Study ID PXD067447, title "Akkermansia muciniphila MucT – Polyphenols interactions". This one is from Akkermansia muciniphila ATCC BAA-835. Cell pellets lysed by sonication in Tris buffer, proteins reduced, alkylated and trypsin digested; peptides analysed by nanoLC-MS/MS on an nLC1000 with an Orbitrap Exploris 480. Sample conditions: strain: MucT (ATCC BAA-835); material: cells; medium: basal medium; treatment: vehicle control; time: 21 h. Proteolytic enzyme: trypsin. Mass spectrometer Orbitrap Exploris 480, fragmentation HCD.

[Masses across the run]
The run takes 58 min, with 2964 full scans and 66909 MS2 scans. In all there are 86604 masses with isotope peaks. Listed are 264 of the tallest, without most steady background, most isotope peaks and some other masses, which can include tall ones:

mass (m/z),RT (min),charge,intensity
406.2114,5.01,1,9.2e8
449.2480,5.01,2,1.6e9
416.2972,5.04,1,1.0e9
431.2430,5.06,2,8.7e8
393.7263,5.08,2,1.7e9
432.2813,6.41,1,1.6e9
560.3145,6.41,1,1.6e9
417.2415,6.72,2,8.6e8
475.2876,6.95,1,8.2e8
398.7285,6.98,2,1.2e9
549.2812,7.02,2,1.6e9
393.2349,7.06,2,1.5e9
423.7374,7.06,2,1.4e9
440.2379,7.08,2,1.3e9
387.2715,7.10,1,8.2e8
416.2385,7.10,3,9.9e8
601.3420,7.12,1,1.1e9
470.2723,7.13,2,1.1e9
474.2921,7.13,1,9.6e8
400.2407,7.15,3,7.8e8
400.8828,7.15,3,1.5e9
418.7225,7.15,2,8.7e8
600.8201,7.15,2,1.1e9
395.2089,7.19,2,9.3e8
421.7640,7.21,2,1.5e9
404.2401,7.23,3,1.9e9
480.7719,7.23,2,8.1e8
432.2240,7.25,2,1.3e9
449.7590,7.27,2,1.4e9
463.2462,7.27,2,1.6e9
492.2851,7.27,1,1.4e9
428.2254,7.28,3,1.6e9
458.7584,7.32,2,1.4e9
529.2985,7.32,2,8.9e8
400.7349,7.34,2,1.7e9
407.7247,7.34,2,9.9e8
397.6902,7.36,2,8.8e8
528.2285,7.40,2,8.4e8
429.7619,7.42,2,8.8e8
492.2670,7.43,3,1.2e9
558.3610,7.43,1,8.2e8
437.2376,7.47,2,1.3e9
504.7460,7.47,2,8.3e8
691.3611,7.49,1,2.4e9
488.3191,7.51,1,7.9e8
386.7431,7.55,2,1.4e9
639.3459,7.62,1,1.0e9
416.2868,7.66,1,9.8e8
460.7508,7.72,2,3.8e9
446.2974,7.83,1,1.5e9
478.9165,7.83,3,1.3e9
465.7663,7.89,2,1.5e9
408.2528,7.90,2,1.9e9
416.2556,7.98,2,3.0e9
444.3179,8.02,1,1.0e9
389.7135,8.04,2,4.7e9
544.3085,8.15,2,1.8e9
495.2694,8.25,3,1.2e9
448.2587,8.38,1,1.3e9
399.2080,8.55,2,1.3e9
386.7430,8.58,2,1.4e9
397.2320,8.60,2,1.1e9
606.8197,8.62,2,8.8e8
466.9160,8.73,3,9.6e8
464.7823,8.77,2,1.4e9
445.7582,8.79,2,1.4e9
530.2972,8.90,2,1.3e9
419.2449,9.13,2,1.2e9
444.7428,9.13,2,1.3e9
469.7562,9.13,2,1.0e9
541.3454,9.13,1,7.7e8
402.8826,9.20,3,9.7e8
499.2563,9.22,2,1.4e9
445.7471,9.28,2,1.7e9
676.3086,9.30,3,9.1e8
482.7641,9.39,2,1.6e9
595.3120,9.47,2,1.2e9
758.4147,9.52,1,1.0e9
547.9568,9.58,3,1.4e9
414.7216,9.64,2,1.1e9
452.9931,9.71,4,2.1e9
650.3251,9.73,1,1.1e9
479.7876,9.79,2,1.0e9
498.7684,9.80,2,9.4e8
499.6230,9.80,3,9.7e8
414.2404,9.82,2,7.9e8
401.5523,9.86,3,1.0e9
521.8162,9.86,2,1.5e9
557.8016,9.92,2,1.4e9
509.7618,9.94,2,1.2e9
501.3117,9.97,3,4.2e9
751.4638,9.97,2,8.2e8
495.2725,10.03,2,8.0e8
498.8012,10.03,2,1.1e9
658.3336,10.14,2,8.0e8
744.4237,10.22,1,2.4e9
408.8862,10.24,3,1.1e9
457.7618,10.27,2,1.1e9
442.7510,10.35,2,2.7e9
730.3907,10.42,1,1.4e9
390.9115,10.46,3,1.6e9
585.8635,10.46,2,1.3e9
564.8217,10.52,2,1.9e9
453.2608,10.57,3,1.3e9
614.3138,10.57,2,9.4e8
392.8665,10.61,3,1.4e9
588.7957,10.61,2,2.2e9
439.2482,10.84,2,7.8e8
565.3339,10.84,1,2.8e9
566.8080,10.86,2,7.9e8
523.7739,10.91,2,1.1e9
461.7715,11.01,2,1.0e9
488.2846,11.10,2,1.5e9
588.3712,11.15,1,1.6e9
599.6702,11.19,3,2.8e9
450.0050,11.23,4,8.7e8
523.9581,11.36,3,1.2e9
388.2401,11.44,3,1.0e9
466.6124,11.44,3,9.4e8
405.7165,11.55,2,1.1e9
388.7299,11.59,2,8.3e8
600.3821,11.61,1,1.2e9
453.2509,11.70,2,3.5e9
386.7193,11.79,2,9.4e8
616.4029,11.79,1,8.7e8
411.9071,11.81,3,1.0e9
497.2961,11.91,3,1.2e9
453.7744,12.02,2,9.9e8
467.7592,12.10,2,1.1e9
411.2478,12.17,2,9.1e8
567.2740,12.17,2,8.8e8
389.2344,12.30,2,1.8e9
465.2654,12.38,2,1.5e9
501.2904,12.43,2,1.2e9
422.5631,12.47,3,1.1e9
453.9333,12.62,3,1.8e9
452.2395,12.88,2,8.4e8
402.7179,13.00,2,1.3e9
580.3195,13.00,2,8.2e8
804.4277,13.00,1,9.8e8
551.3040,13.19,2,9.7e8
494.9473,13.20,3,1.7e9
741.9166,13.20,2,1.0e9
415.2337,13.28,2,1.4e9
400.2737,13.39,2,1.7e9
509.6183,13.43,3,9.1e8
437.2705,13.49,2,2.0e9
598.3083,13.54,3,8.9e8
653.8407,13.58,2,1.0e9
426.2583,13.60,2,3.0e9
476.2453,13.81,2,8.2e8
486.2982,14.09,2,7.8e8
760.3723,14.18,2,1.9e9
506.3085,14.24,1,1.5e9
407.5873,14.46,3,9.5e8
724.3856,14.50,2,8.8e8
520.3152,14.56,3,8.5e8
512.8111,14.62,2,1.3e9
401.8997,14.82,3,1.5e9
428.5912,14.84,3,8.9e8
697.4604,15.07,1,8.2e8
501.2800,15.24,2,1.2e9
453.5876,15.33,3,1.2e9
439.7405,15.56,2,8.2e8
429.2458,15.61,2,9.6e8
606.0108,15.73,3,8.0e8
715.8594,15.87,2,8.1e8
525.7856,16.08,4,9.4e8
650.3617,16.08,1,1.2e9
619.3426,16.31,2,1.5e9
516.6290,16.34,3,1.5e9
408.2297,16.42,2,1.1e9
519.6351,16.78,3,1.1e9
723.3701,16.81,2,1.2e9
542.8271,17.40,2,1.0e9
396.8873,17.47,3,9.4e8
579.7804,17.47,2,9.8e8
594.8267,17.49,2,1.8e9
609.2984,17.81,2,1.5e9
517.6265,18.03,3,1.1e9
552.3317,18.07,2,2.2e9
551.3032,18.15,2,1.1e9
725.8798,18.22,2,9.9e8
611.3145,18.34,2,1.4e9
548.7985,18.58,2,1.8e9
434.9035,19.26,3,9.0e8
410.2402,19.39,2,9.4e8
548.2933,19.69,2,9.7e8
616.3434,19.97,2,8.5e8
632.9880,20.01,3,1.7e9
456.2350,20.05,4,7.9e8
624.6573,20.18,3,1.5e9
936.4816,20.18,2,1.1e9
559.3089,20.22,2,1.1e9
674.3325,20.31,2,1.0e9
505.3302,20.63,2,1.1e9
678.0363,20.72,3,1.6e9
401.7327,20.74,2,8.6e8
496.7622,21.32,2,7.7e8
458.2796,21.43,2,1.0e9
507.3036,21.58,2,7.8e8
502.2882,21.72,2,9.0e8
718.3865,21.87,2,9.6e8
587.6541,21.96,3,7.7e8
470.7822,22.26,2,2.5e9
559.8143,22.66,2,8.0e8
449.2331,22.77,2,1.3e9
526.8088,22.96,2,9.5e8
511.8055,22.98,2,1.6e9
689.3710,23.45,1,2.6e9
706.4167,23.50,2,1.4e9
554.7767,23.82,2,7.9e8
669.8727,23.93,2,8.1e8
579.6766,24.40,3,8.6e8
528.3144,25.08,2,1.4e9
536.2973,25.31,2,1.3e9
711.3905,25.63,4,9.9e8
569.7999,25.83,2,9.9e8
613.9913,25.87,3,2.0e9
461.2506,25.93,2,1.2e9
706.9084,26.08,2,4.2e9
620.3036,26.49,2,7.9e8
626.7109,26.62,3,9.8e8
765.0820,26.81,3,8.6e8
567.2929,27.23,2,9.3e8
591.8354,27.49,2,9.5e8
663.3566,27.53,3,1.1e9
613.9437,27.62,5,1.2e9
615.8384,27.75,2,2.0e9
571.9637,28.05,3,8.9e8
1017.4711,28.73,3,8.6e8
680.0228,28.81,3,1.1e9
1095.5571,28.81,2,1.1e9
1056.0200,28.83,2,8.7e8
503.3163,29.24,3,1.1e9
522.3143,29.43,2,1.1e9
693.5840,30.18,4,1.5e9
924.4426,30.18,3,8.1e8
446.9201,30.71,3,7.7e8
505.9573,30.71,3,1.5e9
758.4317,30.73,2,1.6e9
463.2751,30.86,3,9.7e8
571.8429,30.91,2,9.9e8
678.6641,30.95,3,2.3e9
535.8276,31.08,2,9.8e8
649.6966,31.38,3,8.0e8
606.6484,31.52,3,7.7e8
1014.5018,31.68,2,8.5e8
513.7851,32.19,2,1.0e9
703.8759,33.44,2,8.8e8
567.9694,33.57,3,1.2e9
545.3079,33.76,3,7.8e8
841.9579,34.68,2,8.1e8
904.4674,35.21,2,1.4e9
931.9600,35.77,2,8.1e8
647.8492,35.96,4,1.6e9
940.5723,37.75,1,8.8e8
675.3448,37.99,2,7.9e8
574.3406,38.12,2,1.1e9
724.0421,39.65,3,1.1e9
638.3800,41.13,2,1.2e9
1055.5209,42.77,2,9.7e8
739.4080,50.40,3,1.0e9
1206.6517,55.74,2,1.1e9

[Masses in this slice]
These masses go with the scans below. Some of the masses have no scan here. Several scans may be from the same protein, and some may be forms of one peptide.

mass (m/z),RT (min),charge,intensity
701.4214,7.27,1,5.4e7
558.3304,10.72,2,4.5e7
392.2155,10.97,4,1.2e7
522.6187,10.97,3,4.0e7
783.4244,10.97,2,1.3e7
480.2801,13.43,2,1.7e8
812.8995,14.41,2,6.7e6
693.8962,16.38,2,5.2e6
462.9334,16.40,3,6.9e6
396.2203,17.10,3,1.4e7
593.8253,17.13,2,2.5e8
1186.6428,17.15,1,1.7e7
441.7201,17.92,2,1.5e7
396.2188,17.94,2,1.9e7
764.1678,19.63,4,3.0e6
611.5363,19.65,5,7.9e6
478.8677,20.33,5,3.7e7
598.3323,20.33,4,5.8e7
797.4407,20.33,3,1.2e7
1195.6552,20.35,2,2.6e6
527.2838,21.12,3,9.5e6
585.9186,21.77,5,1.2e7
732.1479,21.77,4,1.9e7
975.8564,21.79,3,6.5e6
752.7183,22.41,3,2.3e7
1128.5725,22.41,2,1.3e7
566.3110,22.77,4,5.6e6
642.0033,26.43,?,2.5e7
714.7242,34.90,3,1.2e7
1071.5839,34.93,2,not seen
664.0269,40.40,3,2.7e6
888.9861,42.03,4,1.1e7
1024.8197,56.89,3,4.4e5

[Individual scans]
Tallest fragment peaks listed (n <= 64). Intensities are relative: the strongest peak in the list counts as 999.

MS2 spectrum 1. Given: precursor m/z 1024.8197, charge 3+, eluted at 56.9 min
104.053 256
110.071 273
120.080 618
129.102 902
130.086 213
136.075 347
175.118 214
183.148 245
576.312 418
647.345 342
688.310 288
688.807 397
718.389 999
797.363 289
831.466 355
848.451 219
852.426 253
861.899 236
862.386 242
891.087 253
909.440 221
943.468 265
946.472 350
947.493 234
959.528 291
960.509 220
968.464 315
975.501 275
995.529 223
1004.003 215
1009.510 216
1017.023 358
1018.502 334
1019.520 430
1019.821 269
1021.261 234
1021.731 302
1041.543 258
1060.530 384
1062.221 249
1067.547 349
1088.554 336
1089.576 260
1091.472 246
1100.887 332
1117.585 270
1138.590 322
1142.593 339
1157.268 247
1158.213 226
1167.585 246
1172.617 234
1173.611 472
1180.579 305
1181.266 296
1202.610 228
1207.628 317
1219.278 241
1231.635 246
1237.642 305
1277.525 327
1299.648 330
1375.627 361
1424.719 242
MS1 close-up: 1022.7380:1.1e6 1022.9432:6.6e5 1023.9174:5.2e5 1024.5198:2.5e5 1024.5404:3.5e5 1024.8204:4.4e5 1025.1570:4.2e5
Fragment matches: [(104.053, "imm M"), (120.080, "imm F"), (129.102, "y1-H2O"), (130.086, "y1-NH3"), (136.075, "imm Y"), (576.312, "y5"), (647.345, "y6"), (718.389, "y7"), (831.466, "y8"), (959.528, "y9"), (1088.554, "y10"), (1202.610, "y11-NH3"), (1375.627, "b12")]
Candidate sequences:
1. WTEPSPDTYAQVFAEMMEQIAAGQLMK	0.60
2. another sequence or form	0.40

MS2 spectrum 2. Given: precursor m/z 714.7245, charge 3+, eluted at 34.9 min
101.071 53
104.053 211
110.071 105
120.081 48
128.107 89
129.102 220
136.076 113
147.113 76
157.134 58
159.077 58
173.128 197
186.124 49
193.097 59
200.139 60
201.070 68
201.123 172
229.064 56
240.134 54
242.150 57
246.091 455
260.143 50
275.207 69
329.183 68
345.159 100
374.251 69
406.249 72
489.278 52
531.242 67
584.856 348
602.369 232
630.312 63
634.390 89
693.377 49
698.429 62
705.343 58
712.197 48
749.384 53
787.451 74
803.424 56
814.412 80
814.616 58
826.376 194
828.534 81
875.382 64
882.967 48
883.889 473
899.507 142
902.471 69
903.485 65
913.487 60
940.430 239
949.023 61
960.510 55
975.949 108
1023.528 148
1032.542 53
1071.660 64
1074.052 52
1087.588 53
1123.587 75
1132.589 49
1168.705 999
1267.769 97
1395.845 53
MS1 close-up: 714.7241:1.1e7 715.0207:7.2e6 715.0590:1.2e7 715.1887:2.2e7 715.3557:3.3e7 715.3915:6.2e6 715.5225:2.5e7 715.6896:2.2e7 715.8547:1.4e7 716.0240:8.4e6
Fragment matches: [(101.071, "imm Q"), (104.053, "imm M"), (173.128, "internal SI-CO"), (200.139, "internal KA"), (201.123, "internal SI"), (229.064, "b2-NH3"), (242.150, "internal IQ"), (246.091, "b2"), (329.183, "internal SIQ"), (345.159, "b3"), (374.251, "y3"), (406.249, "y7-NH3(2+)"), (489.278, "y4"), (584.856, "y11(2+)"), (602.369, "y5"), (634.390, "y12(2+)"), (698.429, "y13(2+)"), (828.534, "y7"), (875.382, "b8"), (899.507, "y17(2+)"), (949.023, "b18(2+)"), (1071.660, "y10"), (1168.705, "y11"), (1267.769, "y12"), (1395.845, "y13")]
Candidate sequences:
1. MNVSDSIQVPSGVLLIDKAR	0.99

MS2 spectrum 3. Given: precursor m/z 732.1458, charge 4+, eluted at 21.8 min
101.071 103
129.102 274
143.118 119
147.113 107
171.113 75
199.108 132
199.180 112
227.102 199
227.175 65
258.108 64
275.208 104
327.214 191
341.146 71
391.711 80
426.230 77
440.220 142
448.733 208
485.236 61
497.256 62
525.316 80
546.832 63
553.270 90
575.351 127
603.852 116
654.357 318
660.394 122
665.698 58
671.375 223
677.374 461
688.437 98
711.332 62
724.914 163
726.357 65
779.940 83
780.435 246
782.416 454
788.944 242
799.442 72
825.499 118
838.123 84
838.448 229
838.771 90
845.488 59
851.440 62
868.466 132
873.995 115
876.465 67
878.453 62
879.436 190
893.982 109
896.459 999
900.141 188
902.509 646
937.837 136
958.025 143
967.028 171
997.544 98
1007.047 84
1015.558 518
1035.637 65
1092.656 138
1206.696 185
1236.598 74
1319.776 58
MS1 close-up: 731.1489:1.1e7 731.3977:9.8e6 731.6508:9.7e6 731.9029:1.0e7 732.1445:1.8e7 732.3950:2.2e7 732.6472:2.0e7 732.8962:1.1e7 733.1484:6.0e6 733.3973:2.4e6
Fragment matches: [(101.071, "imm Q"), (129.102, "y1-H2O"), (143.118, "a2"), (147.113, "y1"), (171.113, "b2"), (199.108, "internal PT"), (227.102, "internal PE"), (258.108, "internal EQ"), (275.208, "y2"), (327.214, "b3"), (341.146, "internal NPE"), (391.711, "b7(2+)"), (440.220, "b8-NH3(2+)"), (448.733, "b8(2+)"), (485.236, "internal QEIN"), (497.256, "b9(2+)"), (525.316, "b5"), (546.832, "y10(2+)"), (553.270, "b10-NH3(2+)"), (575.351, "y5"), (603.852, "y11(2+)"), (654.357, "b6"), (660.394, "y12(2+)"), (677.374, "y19(3+)"), (688.437, "y6"), (724.914, "y13(2+)"), (779.940, "y14-H2O(2+)"), (780.435, "y14-NH3(2+)"), (782.416, "b7"), (788.944, "y14(2+)"), (825.499, "y7"), (845.488, "y15(2+)"), (851.440, "b24(3+)"), (868.466, "a8"), (873.995, "y16(2+)"), (878.453, "b8-H2O"), (879.436, "b8-NH3"), (896.459, "b8"), (902.509, "y17(2+)"), (958.025, "y18-H2O(2+)"), (967.028, "y18(2+)"), (1007.047, "y19-NH3(2+)"), (1015.558, "y19(2+)"), (1035.637, "y9"), (1092.656, "y10"), (1206.696, "y11"), (1236.598, "b12"), (1319.776, "y12")]
Candidate sequences:
1. AVRPTEQNPEGGIQEINGPIHISNVKK	0.99

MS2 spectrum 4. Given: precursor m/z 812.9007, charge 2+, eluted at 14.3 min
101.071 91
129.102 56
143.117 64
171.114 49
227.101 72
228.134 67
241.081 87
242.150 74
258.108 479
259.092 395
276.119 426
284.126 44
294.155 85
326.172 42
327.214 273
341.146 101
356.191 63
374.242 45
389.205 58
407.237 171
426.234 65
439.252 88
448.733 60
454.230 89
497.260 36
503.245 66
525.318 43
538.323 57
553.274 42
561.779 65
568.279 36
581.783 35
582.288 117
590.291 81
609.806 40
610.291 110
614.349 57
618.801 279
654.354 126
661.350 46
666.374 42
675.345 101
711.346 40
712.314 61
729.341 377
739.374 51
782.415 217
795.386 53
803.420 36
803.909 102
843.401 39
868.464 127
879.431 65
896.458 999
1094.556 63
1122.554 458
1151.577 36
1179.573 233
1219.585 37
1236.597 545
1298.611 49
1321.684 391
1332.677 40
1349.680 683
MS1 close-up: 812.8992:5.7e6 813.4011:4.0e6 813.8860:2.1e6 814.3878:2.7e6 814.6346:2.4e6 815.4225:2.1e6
Relative to scan 3, the neutral mass is about 1300.77 Da lighter. Shared peaks include scan 3's b3, b5, b6, b7, b8, b8(2+), b9(2+) and b12.
Fragment matches: [(101.071, "imm Q"), (143.117, "a2"), (171.114, "b2"), (227.101, "internal PE"), (228.134, "internal GGI"), (242.150, "internal IQ"), (258.108, "y2-H2O"), (259.092, "y2-NH3"), (276.119, "y2"), (284.126, "internal PEG"), (327.214, "b3"), (341.146, "internal NPE"), (356.191, "internal GGIQ"), (389.205, "y3"), (407.237, "b4-NH3"), (448.733, "b8(2+)"), (454.230, "internal PEGGI"), (497.260, "b9(2+)"), (503.245, "y5"), (525.318, "b5"), (561.779, "b10(2+)"), (581.783, "b11-NH3(2+)"), (582.288, "internal PEGGIQ"), (590.291, "b11(2+)"), (610.291, "b12-NH3(2+)"), (618.801, "b12(2+)"), (654.354, "b6"), (675.345, "b13(2+)"), (712.314, "y7-NH3"), (729.341, "y7"), (739.374, "b14(2+)"), (782.415, "b7"), (868.464, "a8"), (879.431, "b8-NH3"), (896.458, "b8"), (1094.556, "a10"), (1122.554, "b10"), (1151.577, "a11"), (1179.573, "b11"), (1236.597, "b12"), (1321.684, "a13"), (1349.680, "b13")]
Candidate sequences:
1. AVRPTEQNPEGGIQE	0.99

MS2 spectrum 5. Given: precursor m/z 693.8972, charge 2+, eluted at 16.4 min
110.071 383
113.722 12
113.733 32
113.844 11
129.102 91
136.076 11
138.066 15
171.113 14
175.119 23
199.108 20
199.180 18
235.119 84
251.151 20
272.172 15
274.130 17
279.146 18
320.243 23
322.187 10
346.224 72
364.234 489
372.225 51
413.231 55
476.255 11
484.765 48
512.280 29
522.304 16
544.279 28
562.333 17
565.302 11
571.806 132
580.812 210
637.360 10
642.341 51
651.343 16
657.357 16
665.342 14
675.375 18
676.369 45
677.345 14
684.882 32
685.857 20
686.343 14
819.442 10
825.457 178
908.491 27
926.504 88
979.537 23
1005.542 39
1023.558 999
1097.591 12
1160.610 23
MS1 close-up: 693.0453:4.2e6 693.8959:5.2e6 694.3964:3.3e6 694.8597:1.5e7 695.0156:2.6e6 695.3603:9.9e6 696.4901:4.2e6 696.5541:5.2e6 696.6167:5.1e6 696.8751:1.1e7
Fragment matches: [(110.071, "imm H"), (171.113, "internal LG"), (175.119, "y1"), (199.108, "internal PT"), (199.180, "a2"), (235.119, "internal HP"), (251.151, "internal LH"), (272.172, "y2"), (346.224, "b3-H2O"), (364.234, "b3"), (413.231, "y8(2+)"), (512.280, "y10(2+)"), (544.279, "y5"), (562.333, "b5"), (571.806, "y11-H2O(2+)"), (580.812, "y11(2+)"), (637.360, "y12(2+)"), (657.357, "y6"), (684.882, "precursor-H2O(2+)"), (825.457, "y8"), (908.491, "y9-H2O"), (926.504, "y9"), (1005.542, "y10-H2O"), (1023.558, "y10"), (1160.610, "y11")]
Candidate sequences:
1. LLHPTPALGSQPR	0.99

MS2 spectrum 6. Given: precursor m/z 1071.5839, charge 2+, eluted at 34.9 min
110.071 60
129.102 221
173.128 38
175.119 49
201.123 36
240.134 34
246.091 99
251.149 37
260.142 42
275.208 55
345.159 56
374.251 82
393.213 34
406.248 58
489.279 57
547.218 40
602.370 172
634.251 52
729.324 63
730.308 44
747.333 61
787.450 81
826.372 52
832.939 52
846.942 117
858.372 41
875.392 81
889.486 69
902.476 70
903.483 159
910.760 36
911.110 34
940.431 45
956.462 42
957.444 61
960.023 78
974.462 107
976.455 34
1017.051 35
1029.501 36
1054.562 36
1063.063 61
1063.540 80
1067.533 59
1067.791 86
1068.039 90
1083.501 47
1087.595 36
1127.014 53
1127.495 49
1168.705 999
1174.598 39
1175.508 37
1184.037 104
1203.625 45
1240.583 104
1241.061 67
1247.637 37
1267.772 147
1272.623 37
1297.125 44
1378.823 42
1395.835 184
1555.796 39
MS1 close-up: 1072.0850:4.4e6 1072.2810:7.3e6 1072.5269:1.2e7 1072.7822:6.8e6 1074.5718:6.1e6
The same neutral mass as scan 2, at another charge and at about the same time. Shared peaks include scan 2's b2, b3, b8, y3, y4, y11, y12 and y13.
Fragment matches: [(173.128, "internal SI-CO"), (175.119, "y1"), (201.123, "internal SI"), (246.091, "b2"), (345.159, "b3"), (374.251, "y3"), (489.279, "y4"), (547.218, "b5"), (634.251, "b6"), (729.324, "b7-H2O"), (730.308, "b7-NH3"), (747.333, "b7"), (858.372, "b8-NH3"), (875.392, "b8"), (974.462, "b9"), (1063.063, "precursor-NH3(2+)"), (1168.705, "y11"), (1267.772, "y12"), (1395.835, "y13")]
Candidate sequences:
1. MNVSDSIQVPSGVLLIDKAR	0.99

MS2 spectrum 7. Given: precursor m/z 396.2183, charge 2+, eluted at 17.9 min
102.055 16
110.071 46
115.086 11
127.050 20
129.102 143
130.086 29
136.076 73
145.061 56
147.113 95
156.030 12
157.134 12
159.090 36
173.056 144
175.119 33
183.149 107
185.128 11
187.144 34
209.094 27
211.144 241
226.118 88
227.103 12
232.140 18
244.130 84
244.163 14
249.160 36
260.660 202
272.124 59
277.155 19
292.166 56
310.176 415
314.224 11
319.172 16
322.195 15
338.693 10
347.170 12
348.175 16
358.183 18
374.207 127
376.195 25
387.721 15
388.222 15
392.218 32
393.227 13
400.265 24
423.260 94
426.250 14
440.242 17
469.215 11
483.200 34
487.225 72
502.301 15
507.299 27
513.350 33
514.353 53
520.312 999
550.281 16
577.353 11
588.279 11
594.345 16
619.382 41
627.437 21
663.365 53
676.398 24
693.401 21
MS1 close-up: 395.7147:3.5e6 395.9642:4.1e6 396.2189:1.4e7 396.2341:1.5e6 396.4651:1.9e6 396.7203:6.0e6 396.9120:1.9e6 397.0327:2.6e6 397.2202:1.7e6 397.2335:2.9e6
Fragment matches: [(129.102, "y1-H2O"), (130.086, "y1-NH3"), (136.076, "imm Y"), (145.061, "a2"), (147.113, "y1"), (173.056, "b2"), (183.149, "internal PL-CO"), (211.144, "internal PL"), (244.130, "a3"), (249.160, "internal LY-CO"), (260.660, "y4(2+)"), (272.124, "b3"), (277.155, "internal LY"), (292.166, "y2-H2O"), (310.176, "y2"), (374.207, "internal PLY"), (423.260, "y3"), (502.301, "y4-H2O"), (520.312, "y4"), (619.382, "y5"), (676.398, "y6")]
Candidate sequences:
1. DGVPLYK	0.99

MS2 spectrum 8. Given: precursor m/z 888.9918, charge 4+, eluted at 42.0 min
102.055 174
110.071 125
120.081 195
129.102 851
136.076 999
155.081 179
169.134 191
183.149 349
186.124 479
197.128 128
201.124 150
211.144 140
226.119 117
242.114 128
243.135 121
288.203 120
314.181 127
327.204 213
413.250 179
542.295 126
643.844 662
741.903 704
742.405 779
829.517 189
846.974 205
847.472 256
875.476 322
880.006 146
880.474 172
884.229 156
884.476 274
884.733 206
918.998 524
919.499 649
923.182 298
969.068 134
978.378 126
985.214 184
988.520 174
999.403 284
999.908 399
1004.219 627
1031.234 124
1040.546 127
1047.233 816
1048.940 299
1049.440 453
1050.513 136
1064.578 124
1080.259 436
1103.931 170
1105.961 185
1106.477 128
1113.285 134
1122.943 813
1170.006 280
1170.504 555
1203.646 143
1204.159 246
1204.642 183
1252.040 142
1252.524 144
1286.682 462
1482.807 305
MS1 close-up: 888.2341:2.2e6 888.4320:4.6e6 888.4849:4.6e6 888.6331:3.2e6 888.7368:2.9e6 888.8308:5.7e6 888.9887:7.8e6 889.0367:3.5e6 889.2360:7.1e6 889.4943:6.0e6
Fragment matches: no assignments
Candidate sequences: no peptide assigned

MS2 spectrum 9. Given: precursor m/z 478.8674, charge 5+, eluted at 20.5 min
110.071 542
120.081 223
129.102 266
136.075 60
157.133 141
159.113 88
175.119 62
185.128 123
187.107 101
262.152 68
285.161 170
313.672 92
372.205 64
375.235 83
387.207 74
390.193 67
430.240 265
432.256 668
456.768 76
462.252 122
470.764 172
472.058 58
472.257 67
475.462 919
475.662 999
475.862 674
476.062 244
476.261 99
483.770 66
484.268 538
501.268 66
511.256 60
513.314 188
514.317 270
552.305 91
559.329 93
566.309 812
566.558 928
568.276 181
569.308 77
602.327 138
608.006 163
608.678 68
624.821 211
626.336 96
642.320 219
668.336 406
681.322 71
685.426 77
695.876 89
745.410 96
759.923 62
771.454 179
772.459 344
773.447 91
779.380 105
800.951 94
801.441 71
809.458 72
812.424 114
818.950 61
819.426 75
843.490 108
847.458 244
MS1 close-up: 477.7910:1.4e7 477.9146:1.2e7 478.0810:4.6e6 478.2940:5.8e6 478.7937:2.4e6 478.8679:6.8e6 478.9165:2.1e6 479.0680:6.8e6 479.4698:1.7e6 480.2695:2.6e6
Fragment matches: [(110.071, "imm H"), (120.081, "imm F"), (175.119, "y1"), (262.152, "y2"), (285.161, "y5(2+)"), (313.672, "y6(2+)"), (375.235, "y3"), (387.207, "y7(2+)"), (432.256, "y4"), (462.252, "b8-NH3(2+)"), (470.764, "b8(2+)"), (475.462, "precursor-NH3(5+)"), (475.662, "precursor-NH3(5+) 13C"), (475.862, "precursor-NH3(5+) 13C2"), (476.062, "precursor-NH3(5+) 13C3"), (484.268, "y13(3+)"), (608.006, "b16(3+)"), (626.336, "y6"), (759.923, "b13(2+)"), (800.951, "b14-NH3(2+)"), (809.458, "b14(2+)")]
Candidate sequences:
1. KGQEIVREPRPVEVFGHGISR	0.99

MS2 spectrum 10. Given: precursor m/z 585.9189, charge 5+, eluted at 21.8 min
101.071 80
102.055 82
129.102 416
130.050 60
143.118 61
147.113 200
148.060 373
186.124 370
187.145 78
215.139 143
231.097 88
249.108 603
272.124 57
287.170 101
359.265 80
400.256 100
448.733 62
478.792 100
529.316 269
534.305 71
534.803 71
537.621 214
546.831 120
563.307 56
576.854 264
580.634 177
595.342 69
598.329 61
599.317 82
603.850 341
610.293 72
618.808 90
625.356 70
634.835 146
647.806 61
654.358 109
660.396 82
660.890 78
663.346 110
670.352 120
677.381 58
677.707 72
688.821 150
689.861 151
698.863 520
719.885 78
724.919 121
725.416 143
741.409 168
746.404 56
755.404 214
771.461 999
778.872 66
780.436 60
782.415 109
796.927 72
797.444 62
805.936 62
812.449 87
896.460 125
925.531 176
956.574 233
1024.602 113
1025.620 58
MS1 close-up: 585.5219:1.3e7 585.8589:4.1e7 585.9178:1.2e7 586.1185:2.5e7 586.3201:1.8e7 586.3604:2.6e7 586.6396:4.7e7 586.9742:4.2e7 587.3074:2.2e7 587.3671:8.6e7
Same neutral mass as scan 3, in a different charge state and at about the same time. Recurring here: that scan's b8, b8(2+), y1, y10(2+), y11(2+), y12(2+), y13(2+) and y19(3+).
Fragment matches: [(101.071, "imm Q"), (102.055, "imm E"), (129.102, "y1-H2O"), (143.118, "a2"), (147.113, "y1"), (448.733, "b8(2+)"), (546.831, "y10(2+)"), (595.342, "y11-NH3(2+)"), (603.850, "y11(2+)"), (610.293, "b12-NH3(2+)"), (618.808, "b12(2+)"), (654.358, "b6"), (660.396, "y12(2+)"), (677.381, "y19(3+)"), (724.919, "y13(2+)"), (725.416, "y13(2+) 13C"), (780.436, "y14-NH3(2+)"), (782.415, "b7"), (896.460, "b8")]
Candidate sequences:
1. AVRPTEQNPEGGIQEINGPIHISNVKK	0.90
Likely also present: LTGKPLSDLVK, charge 2, m/z 585.86; its peaks: b2 215.139, y3 359.265, b4 400.256, y7 771.461, b8 812.449, b9 925.531, y9 956.574, b10 1024.602

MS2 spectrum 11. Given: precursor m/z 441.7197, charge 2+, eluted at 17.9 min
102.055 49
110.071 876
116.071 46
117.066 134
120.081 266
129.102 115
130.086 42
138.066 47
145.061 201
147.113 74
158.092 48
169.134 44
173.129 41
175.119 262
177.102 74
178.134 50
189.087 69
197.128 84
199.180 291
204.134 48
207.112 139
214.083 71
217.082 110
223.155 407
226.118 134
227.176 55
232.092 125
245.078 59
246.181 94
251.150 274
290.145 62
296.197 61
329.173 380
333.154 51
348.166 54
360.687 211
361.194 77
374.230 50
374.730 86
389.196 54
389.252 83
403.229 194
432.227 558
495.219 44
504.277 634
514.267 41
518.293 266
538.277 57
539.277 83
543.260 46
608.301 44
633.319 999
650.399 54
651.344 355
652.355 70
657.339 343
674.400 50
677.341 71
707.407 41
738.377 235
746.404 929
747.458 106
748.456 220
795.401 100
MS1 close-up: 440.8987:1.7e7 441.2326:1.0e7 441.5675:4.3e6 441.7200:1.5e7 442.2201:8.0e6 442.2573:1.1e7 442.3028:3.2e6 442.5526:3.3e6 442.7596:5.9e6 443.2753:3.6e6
Fragment matches: [(117.066, "a2"), (120.081, "imm F"), (145.061, "b2"), (158.092, "y1-NH3"), (175.119, "y1"), (214.083, "b3-H2O"), (232.092, "b3"), (290.145, "y2"), (360.687, "y6-H2O(2+)"), (389.196, "y7-H2O(2+)"), (403.229, "y3"), (504.277, "y4"), (651.344, "y5"), (738.377, "y6"), (795.401, "y7")]
Candidate sequences:
1. SGSFTLDR	0.99

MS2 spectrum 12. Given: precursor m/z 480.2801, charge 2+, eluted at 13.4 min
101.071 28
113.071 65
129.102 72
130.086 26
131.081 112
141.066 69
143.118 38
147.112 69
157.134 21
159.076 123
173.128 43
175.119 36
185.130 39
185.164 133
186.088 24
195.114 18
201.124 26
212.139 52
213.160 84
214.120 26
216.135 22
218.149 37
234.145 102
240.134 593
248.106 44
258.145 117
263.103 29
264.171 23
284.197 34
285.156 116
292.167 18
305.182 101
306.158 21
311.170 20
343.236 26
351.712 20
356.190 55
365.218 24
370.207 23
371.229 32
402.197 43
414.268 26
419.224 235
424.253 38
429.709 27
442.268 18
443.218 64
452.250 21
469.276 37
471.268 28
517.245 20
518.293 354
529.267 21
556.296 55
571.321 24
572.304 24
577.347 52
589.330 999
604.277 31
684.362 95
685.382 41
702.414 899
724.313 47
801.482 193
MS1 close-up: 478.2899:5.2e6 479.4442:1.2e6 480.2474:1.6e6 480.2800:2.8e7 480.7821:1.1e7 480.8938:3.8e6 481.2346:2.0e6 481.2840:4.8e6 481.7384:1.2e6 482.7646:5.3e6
Fragment matches: [(129.102, "y1-H2O"), (130.086, "y1-NH3"), (131.081, "a2"), (141.066, "b2-H2O"), (147.112, "y1"), (157.134, "internal LA-CO"), (159.076, "b2"), (173.128, "internal TV-CO"), (185.130, "internal LA"), (185.164, "internal VL-CO"), (186.088, "internal NA"), (201.124, "internal TV"), (213.160, "internal VL"), (214.120, "internal VN"), (216.135, "y2-H2O"), (234.145, "y2"), (240.134, "b3-H2O"), (258.145, "b3"), (284.197, "internal VLA"), (285.156, "internal AVN"), (305.182, "y3"), (343.236, "a4"), (351.712, "y7(2+)"), (356.190, "internal AVNA"), (371.229, "b4"), (402.197, "y4-NH3"), (414.268, "a5"), (419.224, "y4"), (424.253, "b5-H2O"), (442.268, "b5"), (518.293, "y5"), (571.321, "y6-H2O"), (572.304, "y6-NH3"), (589.330, "y6"), (685.382, "y7-NH3"), (702.414, "y7"), (801.482, "y8")]
Candidate sequences:
1. GTVLAVNASK	0.99

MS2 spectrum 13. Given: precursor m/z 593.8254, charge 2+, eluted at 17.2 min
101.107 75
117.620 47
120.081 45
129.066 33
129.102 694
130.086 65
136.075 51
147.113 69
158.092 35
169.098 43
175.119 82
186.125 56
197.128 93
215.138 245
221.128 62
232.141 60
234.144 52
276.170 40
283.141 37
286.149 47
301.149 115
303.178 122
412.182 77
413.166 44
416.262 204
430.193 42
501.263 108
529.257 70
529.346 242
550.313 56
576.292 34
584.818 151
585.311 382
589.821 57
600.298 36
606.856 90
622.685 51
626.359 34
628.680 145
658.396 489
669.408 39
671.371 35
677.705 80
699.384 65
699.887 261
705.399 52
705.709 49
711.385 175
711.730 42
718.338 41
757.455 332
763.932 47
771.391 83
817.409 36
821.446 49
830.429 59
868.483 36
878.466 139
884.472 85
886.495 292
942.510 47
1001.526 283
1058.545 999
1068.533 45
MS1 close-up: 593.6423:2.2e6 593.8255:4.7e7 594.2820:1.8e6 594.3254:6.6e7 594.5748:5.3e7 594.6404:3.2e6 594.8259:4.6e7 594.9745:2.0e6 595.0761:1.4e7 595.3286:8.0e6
Fragment matches: [(101.107, "a1"), (129.066, "internal AG"), (158.092, "y1-NH3"), (169.098, "b2-NH3"), (175.119, "y1"), (186.125, "b2"), (232.141, "y2"), (283.141, "b3-H2O"), (286.149, "y3-NH3"), (301.149, "b3"), (303.178, "y3"), (412.182, "b4-H2O"), (413.166, "b4-NH3"), (416.262, "y4"), (430.193, "b4"), (501.263, "y9(2+)"), (529.257, "b5"), (529.346, "y5"), (584.818, "precursor-H2O(2+)"), (585.311, "precursor-NH3(2+)"), (658.396, "y6"), (757.455, "y7"), (771.391, "b7"), (868.483, "y8-H2O"), (884.472, "b8"), (886.495, "y8"), (1001.526, "y9"), (1058.545, "y10")]
Candidate sequences:
1. KGDEVEIIAGR	0.99

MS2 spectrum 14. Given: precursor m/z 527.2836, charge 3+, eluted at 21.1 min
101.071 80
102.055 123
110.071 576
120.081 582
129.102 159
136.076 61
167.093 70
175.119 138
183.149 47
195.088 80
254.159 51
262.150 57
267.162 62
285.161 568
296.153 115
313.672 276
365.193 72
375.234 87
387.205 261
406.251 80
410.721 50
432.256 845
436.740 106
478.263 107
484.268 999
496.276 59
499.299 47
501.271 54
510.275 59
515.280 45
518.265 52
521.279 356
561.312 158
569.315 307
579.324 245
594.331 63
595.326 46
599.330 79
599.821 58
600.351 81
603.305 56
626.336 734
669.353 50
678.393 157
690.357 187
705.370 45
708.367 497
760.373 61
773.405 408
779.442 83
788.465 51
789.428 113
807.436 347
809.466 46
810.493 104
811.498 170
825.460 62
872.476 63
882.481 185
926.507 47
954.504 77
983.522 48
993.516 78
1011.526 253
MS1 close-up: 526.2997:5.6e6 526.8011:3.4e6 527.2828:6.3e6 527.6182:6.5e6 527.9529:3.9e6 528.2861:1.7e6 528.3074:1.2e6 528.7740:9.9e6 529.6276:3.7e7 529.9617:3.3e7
Against scan 9, the neutral mass is about 810.47 Da lighter. Shared peaks include scan 9's y2, y3, y4, y5(2+), y6, y6(2+), y7(2+) and y13(3+).
Fragment matches: [(102.055, "a1"), (110.071, "imm H"), (120.081, "imm F"), (167.093, "internal GH-CO"), (175.119, "y1"), (195.088, "internal GH"), (254.159, "internal PR"), (262.150, "y2"), (285.161, "y5(2+)"), (313.672, "y6(2+)"), (365.193, "b3-H2O"), (375.234, "y3"), (387.205, "y7(2+)"), (432.256, "y4"), (436.740, "y8(2+)"), (484.268, "y13(3+)"), (521.279, "precursor-H2O(3+)"), (561.312, "b5-H2O"), (569.315, "y5"), (579.324, "b5"), (603.305, "b11(2+)"), (626.336, "y6"), (678.393, "internal PRPVEV"), (690.357, "b6-H2O"), (708.367, "b6"), (773.405, "y7"), (779.442, "a7"), (789.428, "b7-H2O"), (807.436, "b7"), (872.476, "y8"), (926.507, "a8"), (954.504, "b8"), (993.516, "b9-H2O"), (1011.526, "b9")]
Candidate sequences:
1. EPRPVEVFGHGISR	0.99

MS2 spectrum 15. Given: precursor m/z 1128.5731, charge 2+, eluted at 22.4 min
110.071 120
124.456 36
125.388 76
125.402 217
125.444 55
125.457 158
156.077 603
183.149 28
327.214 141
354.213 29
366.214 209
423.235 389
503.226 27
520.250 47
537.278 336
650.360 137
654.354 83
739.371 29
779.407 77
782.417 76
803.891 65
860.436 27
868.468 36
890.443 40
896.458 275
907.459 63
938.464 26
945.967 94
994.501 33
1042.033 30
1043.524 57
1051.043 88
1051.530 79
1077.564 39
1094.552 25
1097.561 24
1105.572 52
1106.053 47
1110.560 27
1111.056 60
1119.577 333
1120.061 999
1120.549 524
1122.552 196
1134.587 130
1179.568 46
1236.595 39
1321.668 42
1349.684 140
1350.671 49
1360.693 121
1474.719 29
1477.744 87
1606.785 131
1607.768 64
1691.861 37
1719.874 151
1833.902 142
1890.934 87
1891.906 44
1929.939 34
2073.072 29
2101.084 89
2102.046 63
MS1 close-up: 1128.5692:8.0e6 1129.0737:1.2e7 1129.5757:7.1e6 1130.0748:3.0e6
Compared with scan 4, this peptide measures about 631.34 Da heavier. Recurring here: scan 4's b6, b7, b8, b10, b11, b12, b13 and b14(2+). Shifted by that mass: scan 4's y2 to 907.459 (y8 here), y5 to 1134.587 (y11 here), y7 to 1360.693 (y13 here).
Fragment matches: [(110.071, "imm H"), (156.077, "y1"), (327.214, "b3"), (366.214, "y3"), (423.235, "y4"), (520.250, "y5-NH3"), (537.278, "y5"), (650.360, "y6"), (654.354, "b6"), (739.371, "b14(2+)"), (779.407, "y7"), (782.417, "b7"), (803.891, "b15(2+)"), (860.436, "b16(2+)"), (868.468, "a8"), (890.443, "y8-NH3"), (896.458, "b8"), (907.459, "y8"), (945.967, "b18(2+)"), (994.501, "b19(2+)"), (1042.033, "b20-H2O(2+)"), (1043.524, "y19(2+)"), (1051.043, "b20(2+)"), (1077.564, "y10"), (1094.552, "a10"), (1119.577, "precursor-H2O(2+)"), (1120.061, "precursor-NH3(2+)"), (1122.552, "b10"), (1134.587, "y11"), (1179.568, "b11"), (1236.595, "b12"), (1349.684, "b13"), (1360.693, "y13"), (1474.719, "y14"), (1477.744, "b14"), (1606.785, "b15"), (1691.861, "a16"), (1719.874, "b16"), (1833.902, "b17"), (1890.934, "b18"), (1929.939, "y18"), (2073.072, "a20"), (2101.084, "b20")]
Candidate sequences:
1. AVRPTEQNPEGGIQEINGPIH	0.99

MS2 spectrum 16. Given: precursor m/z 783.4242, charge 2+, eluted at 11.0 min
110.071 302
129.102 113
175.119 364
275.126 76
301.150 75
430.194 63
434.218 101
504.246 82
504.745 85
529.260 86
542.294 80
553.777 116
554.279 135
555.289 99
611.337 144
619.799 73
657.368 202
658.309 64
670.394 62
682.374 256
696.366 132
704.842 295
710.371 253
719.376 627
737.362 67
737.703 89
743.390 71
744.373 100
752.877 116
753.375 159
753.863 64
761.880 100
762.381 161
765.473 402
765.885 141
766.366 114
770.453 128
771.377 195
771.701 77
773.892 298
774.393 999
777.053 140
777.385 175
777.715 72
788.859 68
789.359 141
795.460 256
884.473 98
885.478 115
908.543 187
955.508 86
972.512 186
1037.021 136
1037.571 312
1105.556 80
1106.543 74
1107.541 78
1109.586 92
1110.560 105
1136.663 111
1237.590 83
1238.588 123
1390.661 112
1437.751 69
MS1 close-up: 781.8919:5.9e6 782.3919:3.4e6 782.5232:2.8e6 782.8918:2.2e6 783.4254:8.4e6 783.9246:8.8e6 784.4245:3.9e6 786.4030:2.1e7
Relative to scan 13, this peptide measures about 379.20 Da heavier. Shared peaks include scan 13's b3, b4, b5 and b8. Moved by the same mass: scan 13's y2 to 611.337 (y5 here), y3 to 682.374 (y6 here), y4 to 795.460 (y7 here), y5 to 908.543 (y8 here), y7 to 1136.663 (y10 here).
Fragment matches: [(110.071, "imm H"), (129.102, "y1-H2O"), (301.150, "b3"), (430.194, "b4"), (529.260, "b5"), (611.337, "y5"), (658.309, "b6"), (682.374, "y6"), (710.371, "b13(2+)"), (719.376, "y13(2+)"), (753.375, "b7-H2O"), (795.460, "y7"), (884.473, "b8"), (908.543, "y8"), (955.508, "b9"), (1136.663, "y10"), (1437.751, "y13")]
Candidate sequences:
1. KGDEVEIIAGRNHK	0.99

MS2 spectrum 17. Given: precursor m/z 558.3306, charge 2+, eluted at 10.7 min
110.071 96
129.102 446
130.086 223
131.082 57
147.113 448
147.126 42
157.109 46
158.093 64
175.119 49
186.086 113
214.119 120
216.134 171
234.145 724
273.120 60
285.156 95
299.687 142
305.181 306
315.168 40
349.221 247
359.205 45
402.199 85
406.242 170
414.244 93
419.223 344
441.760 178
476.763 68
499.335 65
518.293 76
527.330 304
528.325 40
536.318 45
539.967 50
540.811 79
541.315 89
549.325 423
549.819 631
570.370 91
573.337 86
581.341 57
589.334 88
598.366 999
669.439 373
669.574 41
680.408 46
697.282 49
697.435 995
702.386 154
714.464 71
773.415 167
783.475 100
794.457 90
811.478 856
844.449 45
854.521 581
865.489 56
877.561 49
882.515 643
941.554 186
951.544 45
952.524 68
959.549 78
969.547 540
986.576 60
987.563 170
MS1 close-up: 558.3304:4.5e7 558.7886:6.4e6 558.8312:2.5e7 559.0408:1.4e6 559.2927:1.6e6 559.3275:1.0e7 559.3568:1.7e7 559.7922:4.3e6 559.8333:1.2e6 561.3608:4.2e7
Against scan 12, the neutral mass is about 156.10 Da heavier. Recurring here: scan 12's y1, y2, y3, y4, y5 and y6. Moved by the same mass: scan 12's b3 to 414.244 (b4 here), b4 to 527.330 (b5 here), b5 to 598.366 (b6 here).
Fragment matches: [(129.102, "y1-H2O"), (130.086, "y1-NH3"), (147.113, "y1"), (158.093, "internal NA-CO"), (186.086, "internal NA"), (214.119, "internal VN"), (216.134, "y2-H2O"), (234.145, "y2"), (285.156, "internal AVN"), (299.687, "b6(2+)"), (305.181, "y3"), (349.221, "b7(2+)"), (402.199, "y4-NH3"), (406.242, "b8(2+)"), (414.244, "b4"), (419.223, "y4"), (441.760, "b9(2+)"), (476.763, "b10-NH3(2+)"), (499.335, "a5"), (518.293, "y5"), (527.330, "b5"), (549.325, "precursor-H2O(2+)"), (549.819, "precursor-NH3(2+)"), (570.370, "a6"), (581.341, "b6-NH3"), (589.334, "y6"), (598.366, "b6"), (669.439, "a7"), (680.408, "b7-NH3"), (697.435, "b7"), (783.475, "y8-H2O"), (794.457, "b8-NH3"), (811.478, "b8"), (854.521, "a9"), (865.489, "b9-NH3"), (882.515, "b9"), (941.554, "a10"), (951.544, "b10-H2O"), (952.524, "b10-NH3"), (959.549, "y10"), (969.547, "b10")]
Candidate sequences:
1. RGTVLAVNASK	0.99
Likely also present: SANAAEITPSR, charge 2, m/z 558.79; its peaks: y1 175.119, b3 273.120, y3 359.205, y5 573.337, y7 773.415, y8 844.449

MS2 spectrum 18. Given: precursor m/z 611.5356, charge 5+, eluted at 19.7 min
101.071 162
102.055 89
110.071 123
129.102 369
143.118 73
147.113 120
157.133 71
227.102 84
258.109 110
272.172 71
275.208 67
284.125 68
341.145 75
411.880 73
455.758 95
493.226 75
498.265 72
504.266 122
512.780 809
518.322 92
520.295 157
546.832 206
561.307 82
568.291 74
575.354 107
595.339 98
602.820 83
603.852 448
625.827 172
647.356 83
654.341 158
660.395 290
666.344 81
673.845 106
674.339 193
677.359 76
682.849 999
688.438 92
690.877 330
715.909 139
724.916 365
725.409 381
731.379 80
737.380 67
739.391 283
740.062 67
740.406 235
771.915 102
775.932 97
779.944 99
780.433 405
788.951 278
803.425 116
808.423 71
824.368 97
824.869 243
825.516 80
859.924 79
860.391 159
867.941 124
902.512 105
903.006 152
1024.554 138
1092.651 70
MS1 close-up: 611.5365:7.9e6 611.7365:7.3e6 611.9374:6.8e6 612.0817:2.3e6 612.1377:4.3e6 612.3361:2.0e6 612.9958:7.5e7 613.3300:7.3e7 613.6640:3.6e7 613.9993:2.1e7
Compared with scan 10, the neutral mass is about 128.08 Da heavier. Shared peaks include scan 10's y1, y10(2+), y11(2+), y12(2+) and y13(2+). Moved by the same mass, divided by the ion's charge: scan 10's b8 to 1024.554 (b9 here), b8(2+) to 512.780 (b9(2+) here), b12(2+) to 682.849 (b13(2+) here).
Fragment matches: [(101.071, "imm Q"), (102.055, "imm E"), (110.071, "imm H"), (129.102, "y1-H2O"), (147.113, "y1"), (227.102, "internal PE"), (258.109, "internal EQ"), (275.208, "y2"), (284.125, "internal PEG"), (341.145, "internal NPE"), (455.758, "b8(2+)"), (504.266, "b9-NH3(2+)"), (512.780, "b9(2+)"), (518.322, "y9(2+)"), (546.832, "y10(2+)"), (561.307, "b10(2+)"), (575.354, "y5"), (595.339, "y11-NH3(2+)"), (603.852, "y11(2+)"), (625.827, "b11(2+)"), (654.341, "b12(2+)"), (660.395, "y12(2+)"), (673.845, "b13-H2O(2+)"), (674.339, "b13-NH3(2+)"), (682.849, "b13(2+)"), (688.438, "y6"), (715.909, "y13-H2O(2+)"), (724.916, "y13(2+)"), (739.391, "b14(2+)"), (779.944, "y14-H2O(2+)"), (780.433, "y14-NH3(2+)"), (788.951, "y14(2+)"), (803.425, "b15(2+)"), (867.941, "b16(2+)"), (902.512, "y17(2+)"), (1024.554, "b9"), (1092.651, "y10")]
Candidate sequences:
1. KAVRPTEQNPEGGIQEINGPIHISNVKK	0.99

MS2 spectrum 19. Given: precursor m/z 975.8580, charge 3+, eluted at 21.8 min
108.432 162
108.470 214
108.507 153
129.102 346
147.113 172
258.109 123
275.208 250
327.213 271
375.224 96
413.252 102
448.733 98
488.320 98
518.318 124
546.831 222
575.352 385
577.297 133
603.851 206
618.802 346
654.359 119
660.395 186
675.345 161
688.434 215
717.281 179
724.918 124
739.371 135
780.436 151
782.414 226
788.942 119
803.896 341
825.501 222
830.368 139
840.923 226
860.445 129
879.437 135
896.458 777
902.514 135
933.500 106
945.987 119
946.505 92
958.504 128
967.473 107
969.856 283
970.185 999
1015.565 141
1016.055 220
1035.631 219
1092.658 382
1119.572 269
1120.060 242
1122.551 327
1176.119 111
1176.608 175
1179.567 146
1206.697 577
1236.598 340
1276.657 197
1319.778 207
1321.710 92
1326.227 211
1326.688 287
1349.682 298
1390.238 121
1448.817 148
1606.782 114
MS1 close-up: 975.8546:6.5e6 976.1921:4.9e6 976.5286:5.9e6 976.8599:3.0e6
Same neutral mass as scan 3, at another charge and at about the same time. Recurring here: that scan's y11, y11(2+), y12, y12(2+), y13(2+), y14(2+), y17(2+) and y19(2+).
Fragment matches: [(129.102, "y1-H2O"), (147.113, "y1"), (258.109, "internal EQ"), (275.208, "y2"), (327.213, "b3"), (413.252, "y7(2+)"), (448.733, "b8(2+)"), (488.320, "y4"), (518.318, "y9(2+)"), (546.831, "y10(2+)"), (575.352, "y5"), (603.851, "y11(2+)"), (618.802, "b12(2+)"), (654.359, "b6"), (660.395, "y12(2+)"), (675.345, "b13(2+)"), (688.434, "y6"), (724.918, "y13(2+)"), (739.371, "b14(2+)"), (780.436, "y14-NH3(2+)"), (782.414, "b7"), (788.942, "y14(2+)"), (803.896, "b15(2+)"), (825.501, "y7"), (860.445, "b16(2+)"), (879.437, "b8-NH3"), (896.458, "b8"), (902.514, "y17(2+)"), (958.504, "y18-NH3(2+)"), (969.856, "precursor-H2O(3+)"), (970.185, "precursor-NH3(3+)"), (1015.565, "y19(2+)"), (1035.631, "y9"), (1092.658, "y10"), (1119.572, "b21(2+)"), (1122.551, "b10"), (1176.119, "b22(2+)"), (1179.567, "b11"), (1206.697, "y11"), (1236.598, "b12"), (1276.657, "b24(2+)"), (1319.778, "y12"), (1349.682, "b13"), (1390.238, "b26(2+)"), (1448.817, "y13"), (1606.782, "b15")]
Candidate sequences:
1. AVRPTEQNPEGGIQEINGPIHISNVKK	0.99

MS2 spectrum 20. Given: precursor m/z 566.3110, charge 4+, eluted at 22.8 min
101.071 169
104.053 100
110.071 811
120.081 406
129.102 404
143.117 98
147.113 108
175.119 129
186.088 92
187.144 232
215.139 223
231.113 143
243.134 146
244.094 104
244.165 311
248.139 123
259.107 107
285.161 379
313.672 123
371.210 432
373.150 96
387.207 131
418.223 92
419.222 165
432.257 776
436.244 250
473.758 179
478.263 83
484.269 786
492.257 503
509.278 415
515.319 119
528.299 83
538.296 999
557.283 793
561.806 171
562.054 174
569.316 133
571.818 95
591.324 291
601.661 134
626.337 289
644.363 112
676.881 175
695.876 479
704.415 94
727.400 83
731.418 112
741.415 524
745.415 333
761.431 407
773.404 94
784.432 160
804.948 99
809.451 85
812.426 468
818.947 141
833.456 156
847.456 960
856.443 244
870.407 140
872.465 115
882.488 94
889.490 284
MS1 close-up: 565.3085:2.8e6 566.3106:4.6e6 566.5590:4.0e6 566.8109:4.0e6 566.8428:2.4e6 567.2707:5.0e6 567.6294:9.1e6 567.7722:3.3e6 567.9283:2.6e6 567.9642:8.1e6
Compared with scan 9, this peptide measures about 128.09 Da lighter. Shared peaks include that scan's y1, y4, y5(2+), y6, y6(2+), y7(2+) and y13(3+). Shifted by that mass, divided by the ion's charge: that scan's b13(2+) to 695.876 (b12(2+) here), b14(2+) to 745.415 (b13(2+) here).
Fragment matches: [(101.071, "imm Q"), (110.071, "imm H"), (120.081, "imm F"), (175.119, "y1"), (186.088, "b2"), (215.139, "internal EI-CO"), (243.134, "internal EI"), (285.161, "y5(2+)"), (313.672, "y6(2+)"), (387.207, "y7(2+)"), (432.257, "y4"), (484.269, "y13(3+)"), (492.257, "y9-H2O(2+)"), (561.806, "precursor-H2O(4+)"), (562.054, "precursor-NH3(4+)"), (569.316, "y5"), (626.337, "y6"), (695.876, "b12(2+)"), (745.415, "b13(2+)"), (773.404, "y7"), (784.432, "a7"), (812.426, "b7"), (818.947, "b14(2+)"), (847.456, "b15(2+)")]
Candidate sequences:
1. GQEIVREPRPVEVFGHGISR	0.90
Likely also present: QFDPETGLPK, charge 2, m/z 566.29; its peaks: y1 147.113, y2 244.165, y5 515.319, y6 644.363, y7 741.415, y8 856.443

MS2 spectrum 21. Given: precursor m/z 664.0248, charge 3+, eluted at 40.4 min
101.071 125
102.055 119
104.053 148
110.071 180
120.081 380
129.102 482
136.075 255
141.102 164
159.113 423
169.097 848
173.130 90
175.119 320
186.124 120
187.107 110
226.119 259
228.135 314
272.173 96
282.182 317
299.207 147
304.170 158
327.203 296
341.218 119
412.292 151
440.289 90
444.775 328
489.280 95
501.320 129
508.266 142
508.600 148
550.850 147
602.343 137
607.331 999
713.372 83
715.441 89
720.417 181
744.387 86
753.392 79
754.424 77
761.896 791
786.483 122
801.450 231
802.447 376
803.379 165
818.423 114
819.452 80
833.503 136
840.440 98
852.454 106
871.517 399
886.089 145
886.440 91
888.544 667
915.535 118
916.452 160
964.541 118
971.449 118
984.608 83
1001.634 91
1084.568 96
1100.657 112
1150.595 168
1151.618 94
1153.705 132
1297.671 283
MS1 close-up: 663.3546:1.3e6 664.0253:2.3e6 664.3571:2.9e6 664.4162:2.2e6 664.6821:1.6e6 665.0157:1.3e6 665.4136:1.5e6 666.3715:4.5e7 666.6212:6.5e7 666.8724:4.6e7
Fragment matches: [(101.071, "imm Q"), (102.055, "imm E"), (104.053, "imm M"), (110.071, "imm H"), (120.081, "imm F"), (159.113, "a2"), (169.097, "b2-H2O"), (175.119, "y1"), (187.107, "b2"), (226.119, "internal PQ"), (272.173, "y2"), (282.182, "internal PAI"), (304.170, "y5(2+)"), (607.331, "y5"), (713.372, "y12(2+)"), (720.417, "y6"), (753.392, "y13-NH3(2+)"), (761.896, "y13(2+)"), (833.503, "y7"), (964.541, "y8"), (1150.595, "y10"), (1297.671, "y11")]
Candidate sequences:
1. SVPAIPQFGEMLLPHTPR	0.99

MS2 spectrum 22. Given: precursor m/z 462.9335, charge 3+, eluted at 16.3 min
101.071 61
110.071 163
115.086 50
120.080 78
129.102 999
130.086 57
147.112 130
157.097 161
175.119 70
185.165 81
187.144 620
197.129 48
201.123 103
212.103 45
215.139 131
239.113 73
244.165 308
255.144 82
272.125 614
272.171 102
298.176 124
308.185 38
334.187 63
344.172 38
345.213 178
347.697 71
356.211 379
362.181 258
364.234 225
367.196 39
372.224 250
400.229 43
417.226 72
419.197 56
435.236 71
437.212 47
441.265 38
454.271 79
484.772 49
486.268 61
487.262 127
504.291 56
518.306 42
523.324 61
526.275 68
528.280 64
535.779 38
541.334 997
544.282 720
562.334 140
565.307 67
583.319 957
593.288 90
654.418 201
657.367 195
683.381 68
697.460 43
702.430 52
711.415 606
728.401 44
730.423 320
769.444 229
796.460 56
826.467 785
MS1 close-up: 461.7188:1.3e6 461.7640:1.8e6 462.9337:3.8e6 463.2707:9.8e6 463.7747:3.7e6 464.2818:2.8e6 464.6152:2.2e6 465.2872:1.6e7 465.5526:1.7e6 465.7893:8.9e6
The same neutral mass as scan 5, at another charge and at about the same time. Shared peaks include that scan's b3, b5, y1, y2, y5 and y6.
Fragment matches: [(101.071, "imm Q"), (110.071, "imm H"), (175.119, "y1"), (255.144, "y2-NH3"), (272.171, "y2"), (364.234, "b3"), (400.229, "y3"), (487.262, "y4"), (526.275, "y5-H2O"), (544.282, "y5"), (562.334, "b5"), (657.367, "y6"), (702.430, "a7"), (728.401, "y7"), (730.423, "b7")]
Candidate sequences:
1. LLHPTPALGSQPR	0.99
Likely also present: VGDIPVTPK, charge 2, m/z 463.27; its peaks: y1 147.112, b2 157.097, y2 244.165, b3 272.125, y3 345.213, y5 541.334, y6 654.418, y7 769.444, y8 826.467

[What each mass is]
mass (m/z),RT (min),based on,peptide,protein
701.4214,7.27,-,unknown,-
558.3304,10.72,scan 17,RGTVLAVNASK,rplX
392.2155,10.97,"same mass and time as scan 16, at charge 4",KGDEVEIIAGRNHK,rplX
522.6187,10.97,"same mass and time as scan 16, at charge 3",KGDEVEIIAGRNHK,rplX
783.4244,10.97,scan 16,KGDEVEIIAGRNHK,rplX
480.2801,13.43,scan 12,GTVLAVNASK,rplX
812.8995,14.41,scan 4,AVRPTEQNPEGGIQE,rplX
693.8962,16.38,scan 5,LLHPTPALGSQPR,Chorismate binding-like protein (B2UN74)
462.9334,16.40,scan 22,LLHPTPALGSQPR,Chorismate binding-like protein (B2UN74)
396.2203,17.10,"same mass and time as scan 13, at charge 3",KGDEVEIIAGR,rplX
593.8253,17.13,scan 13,KGDEVEIIAGR,rplX
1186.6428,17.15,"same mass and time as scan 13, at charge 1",KGDEVEIIAGR,rplX
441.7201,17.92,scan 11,SGSFTLDR,truB
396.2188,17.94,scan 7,DGVPLYK,truB
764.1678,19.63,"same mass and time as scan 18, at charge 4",KAVRPTEQNPEGGIQEINGPIHISNVKK,rplX
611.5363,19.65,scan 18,KAVRPTEQNPEGGIQEINGPIHISNVKK,rplX
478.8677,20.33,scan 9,KGQEIVREPRPVEVFGHGISR,truB
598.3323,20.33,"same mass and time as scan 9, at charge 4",KGQEIVREPRPVEVFGHGISR,truB
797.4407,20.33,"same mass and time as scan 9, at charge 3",KGQEIVREPRPVEVFGHGISR,truB
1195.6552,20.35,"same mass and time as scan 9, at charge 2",KGQEIVREPRPVEVFGHGISR,truB
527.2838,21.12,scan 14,EPRPVEVFGHGISR,truB
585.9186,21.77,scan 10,AVRPTEQNPEGGIQEINGPIHISNVKK,rplX
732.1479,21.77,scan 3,AVRPTEQNPEGGIQEINGPIHISNVKK,rplX
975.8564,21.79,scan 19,AVRPTEQNPEGGIQEINGPIHISNVKK,rplX
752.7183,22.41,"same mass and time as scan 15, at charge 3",AVRPTEQNPEGGIQEINGPIH,rplX
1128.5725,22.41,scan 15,AVRPTEQNPEGGIQEINGPIH,rplX
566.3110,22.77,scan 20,GQEIVREPRPVEVFGHGISR,truB
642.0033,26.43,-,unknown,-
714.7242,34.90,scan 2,MNVSDSIQVPSGVLLIDKAR,truB
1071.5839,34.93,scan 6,MNVSDSIQVPSGVLLIDKAR,truB
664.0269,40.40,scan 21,SVPAIPQFGEMLLPHTPR,Chorismate binding-like protein (B2UN74)
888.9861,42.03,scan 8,unknown,-
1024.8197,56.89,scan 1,WTEPSPDTYAQVFAEMMEQIAAGQLMK (uncertain),"Chorismate binding-like protein (B2UN74), if the peptide is right"

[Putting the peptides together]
- Scans 2, 6, 7, 9, 11, 14 and 20: 6 peptides of tRNA pseudouridine synthase B (truB, B2UQ50). These scans cover residues 1-20, 132-138, 142-162 and 205-212 of its 244 residues.
- Scans 3, 4, 10, 12, 13, 15, 16, 17, 18 and 19: 8 peptides of Large ribosomal subunit protein uL24 (rplX, B2UQM2). These scans cover residues 7-20, 23-33 and 46-73 of its 75 residues.
- Scans 5, 21 and 22: 2 peptides of Chorismate binding-like protein (Amuc_1871, B2UN74). These scans cover residues 103-120 and 241-253 of its 337 residues. Scan 1 may belong here too.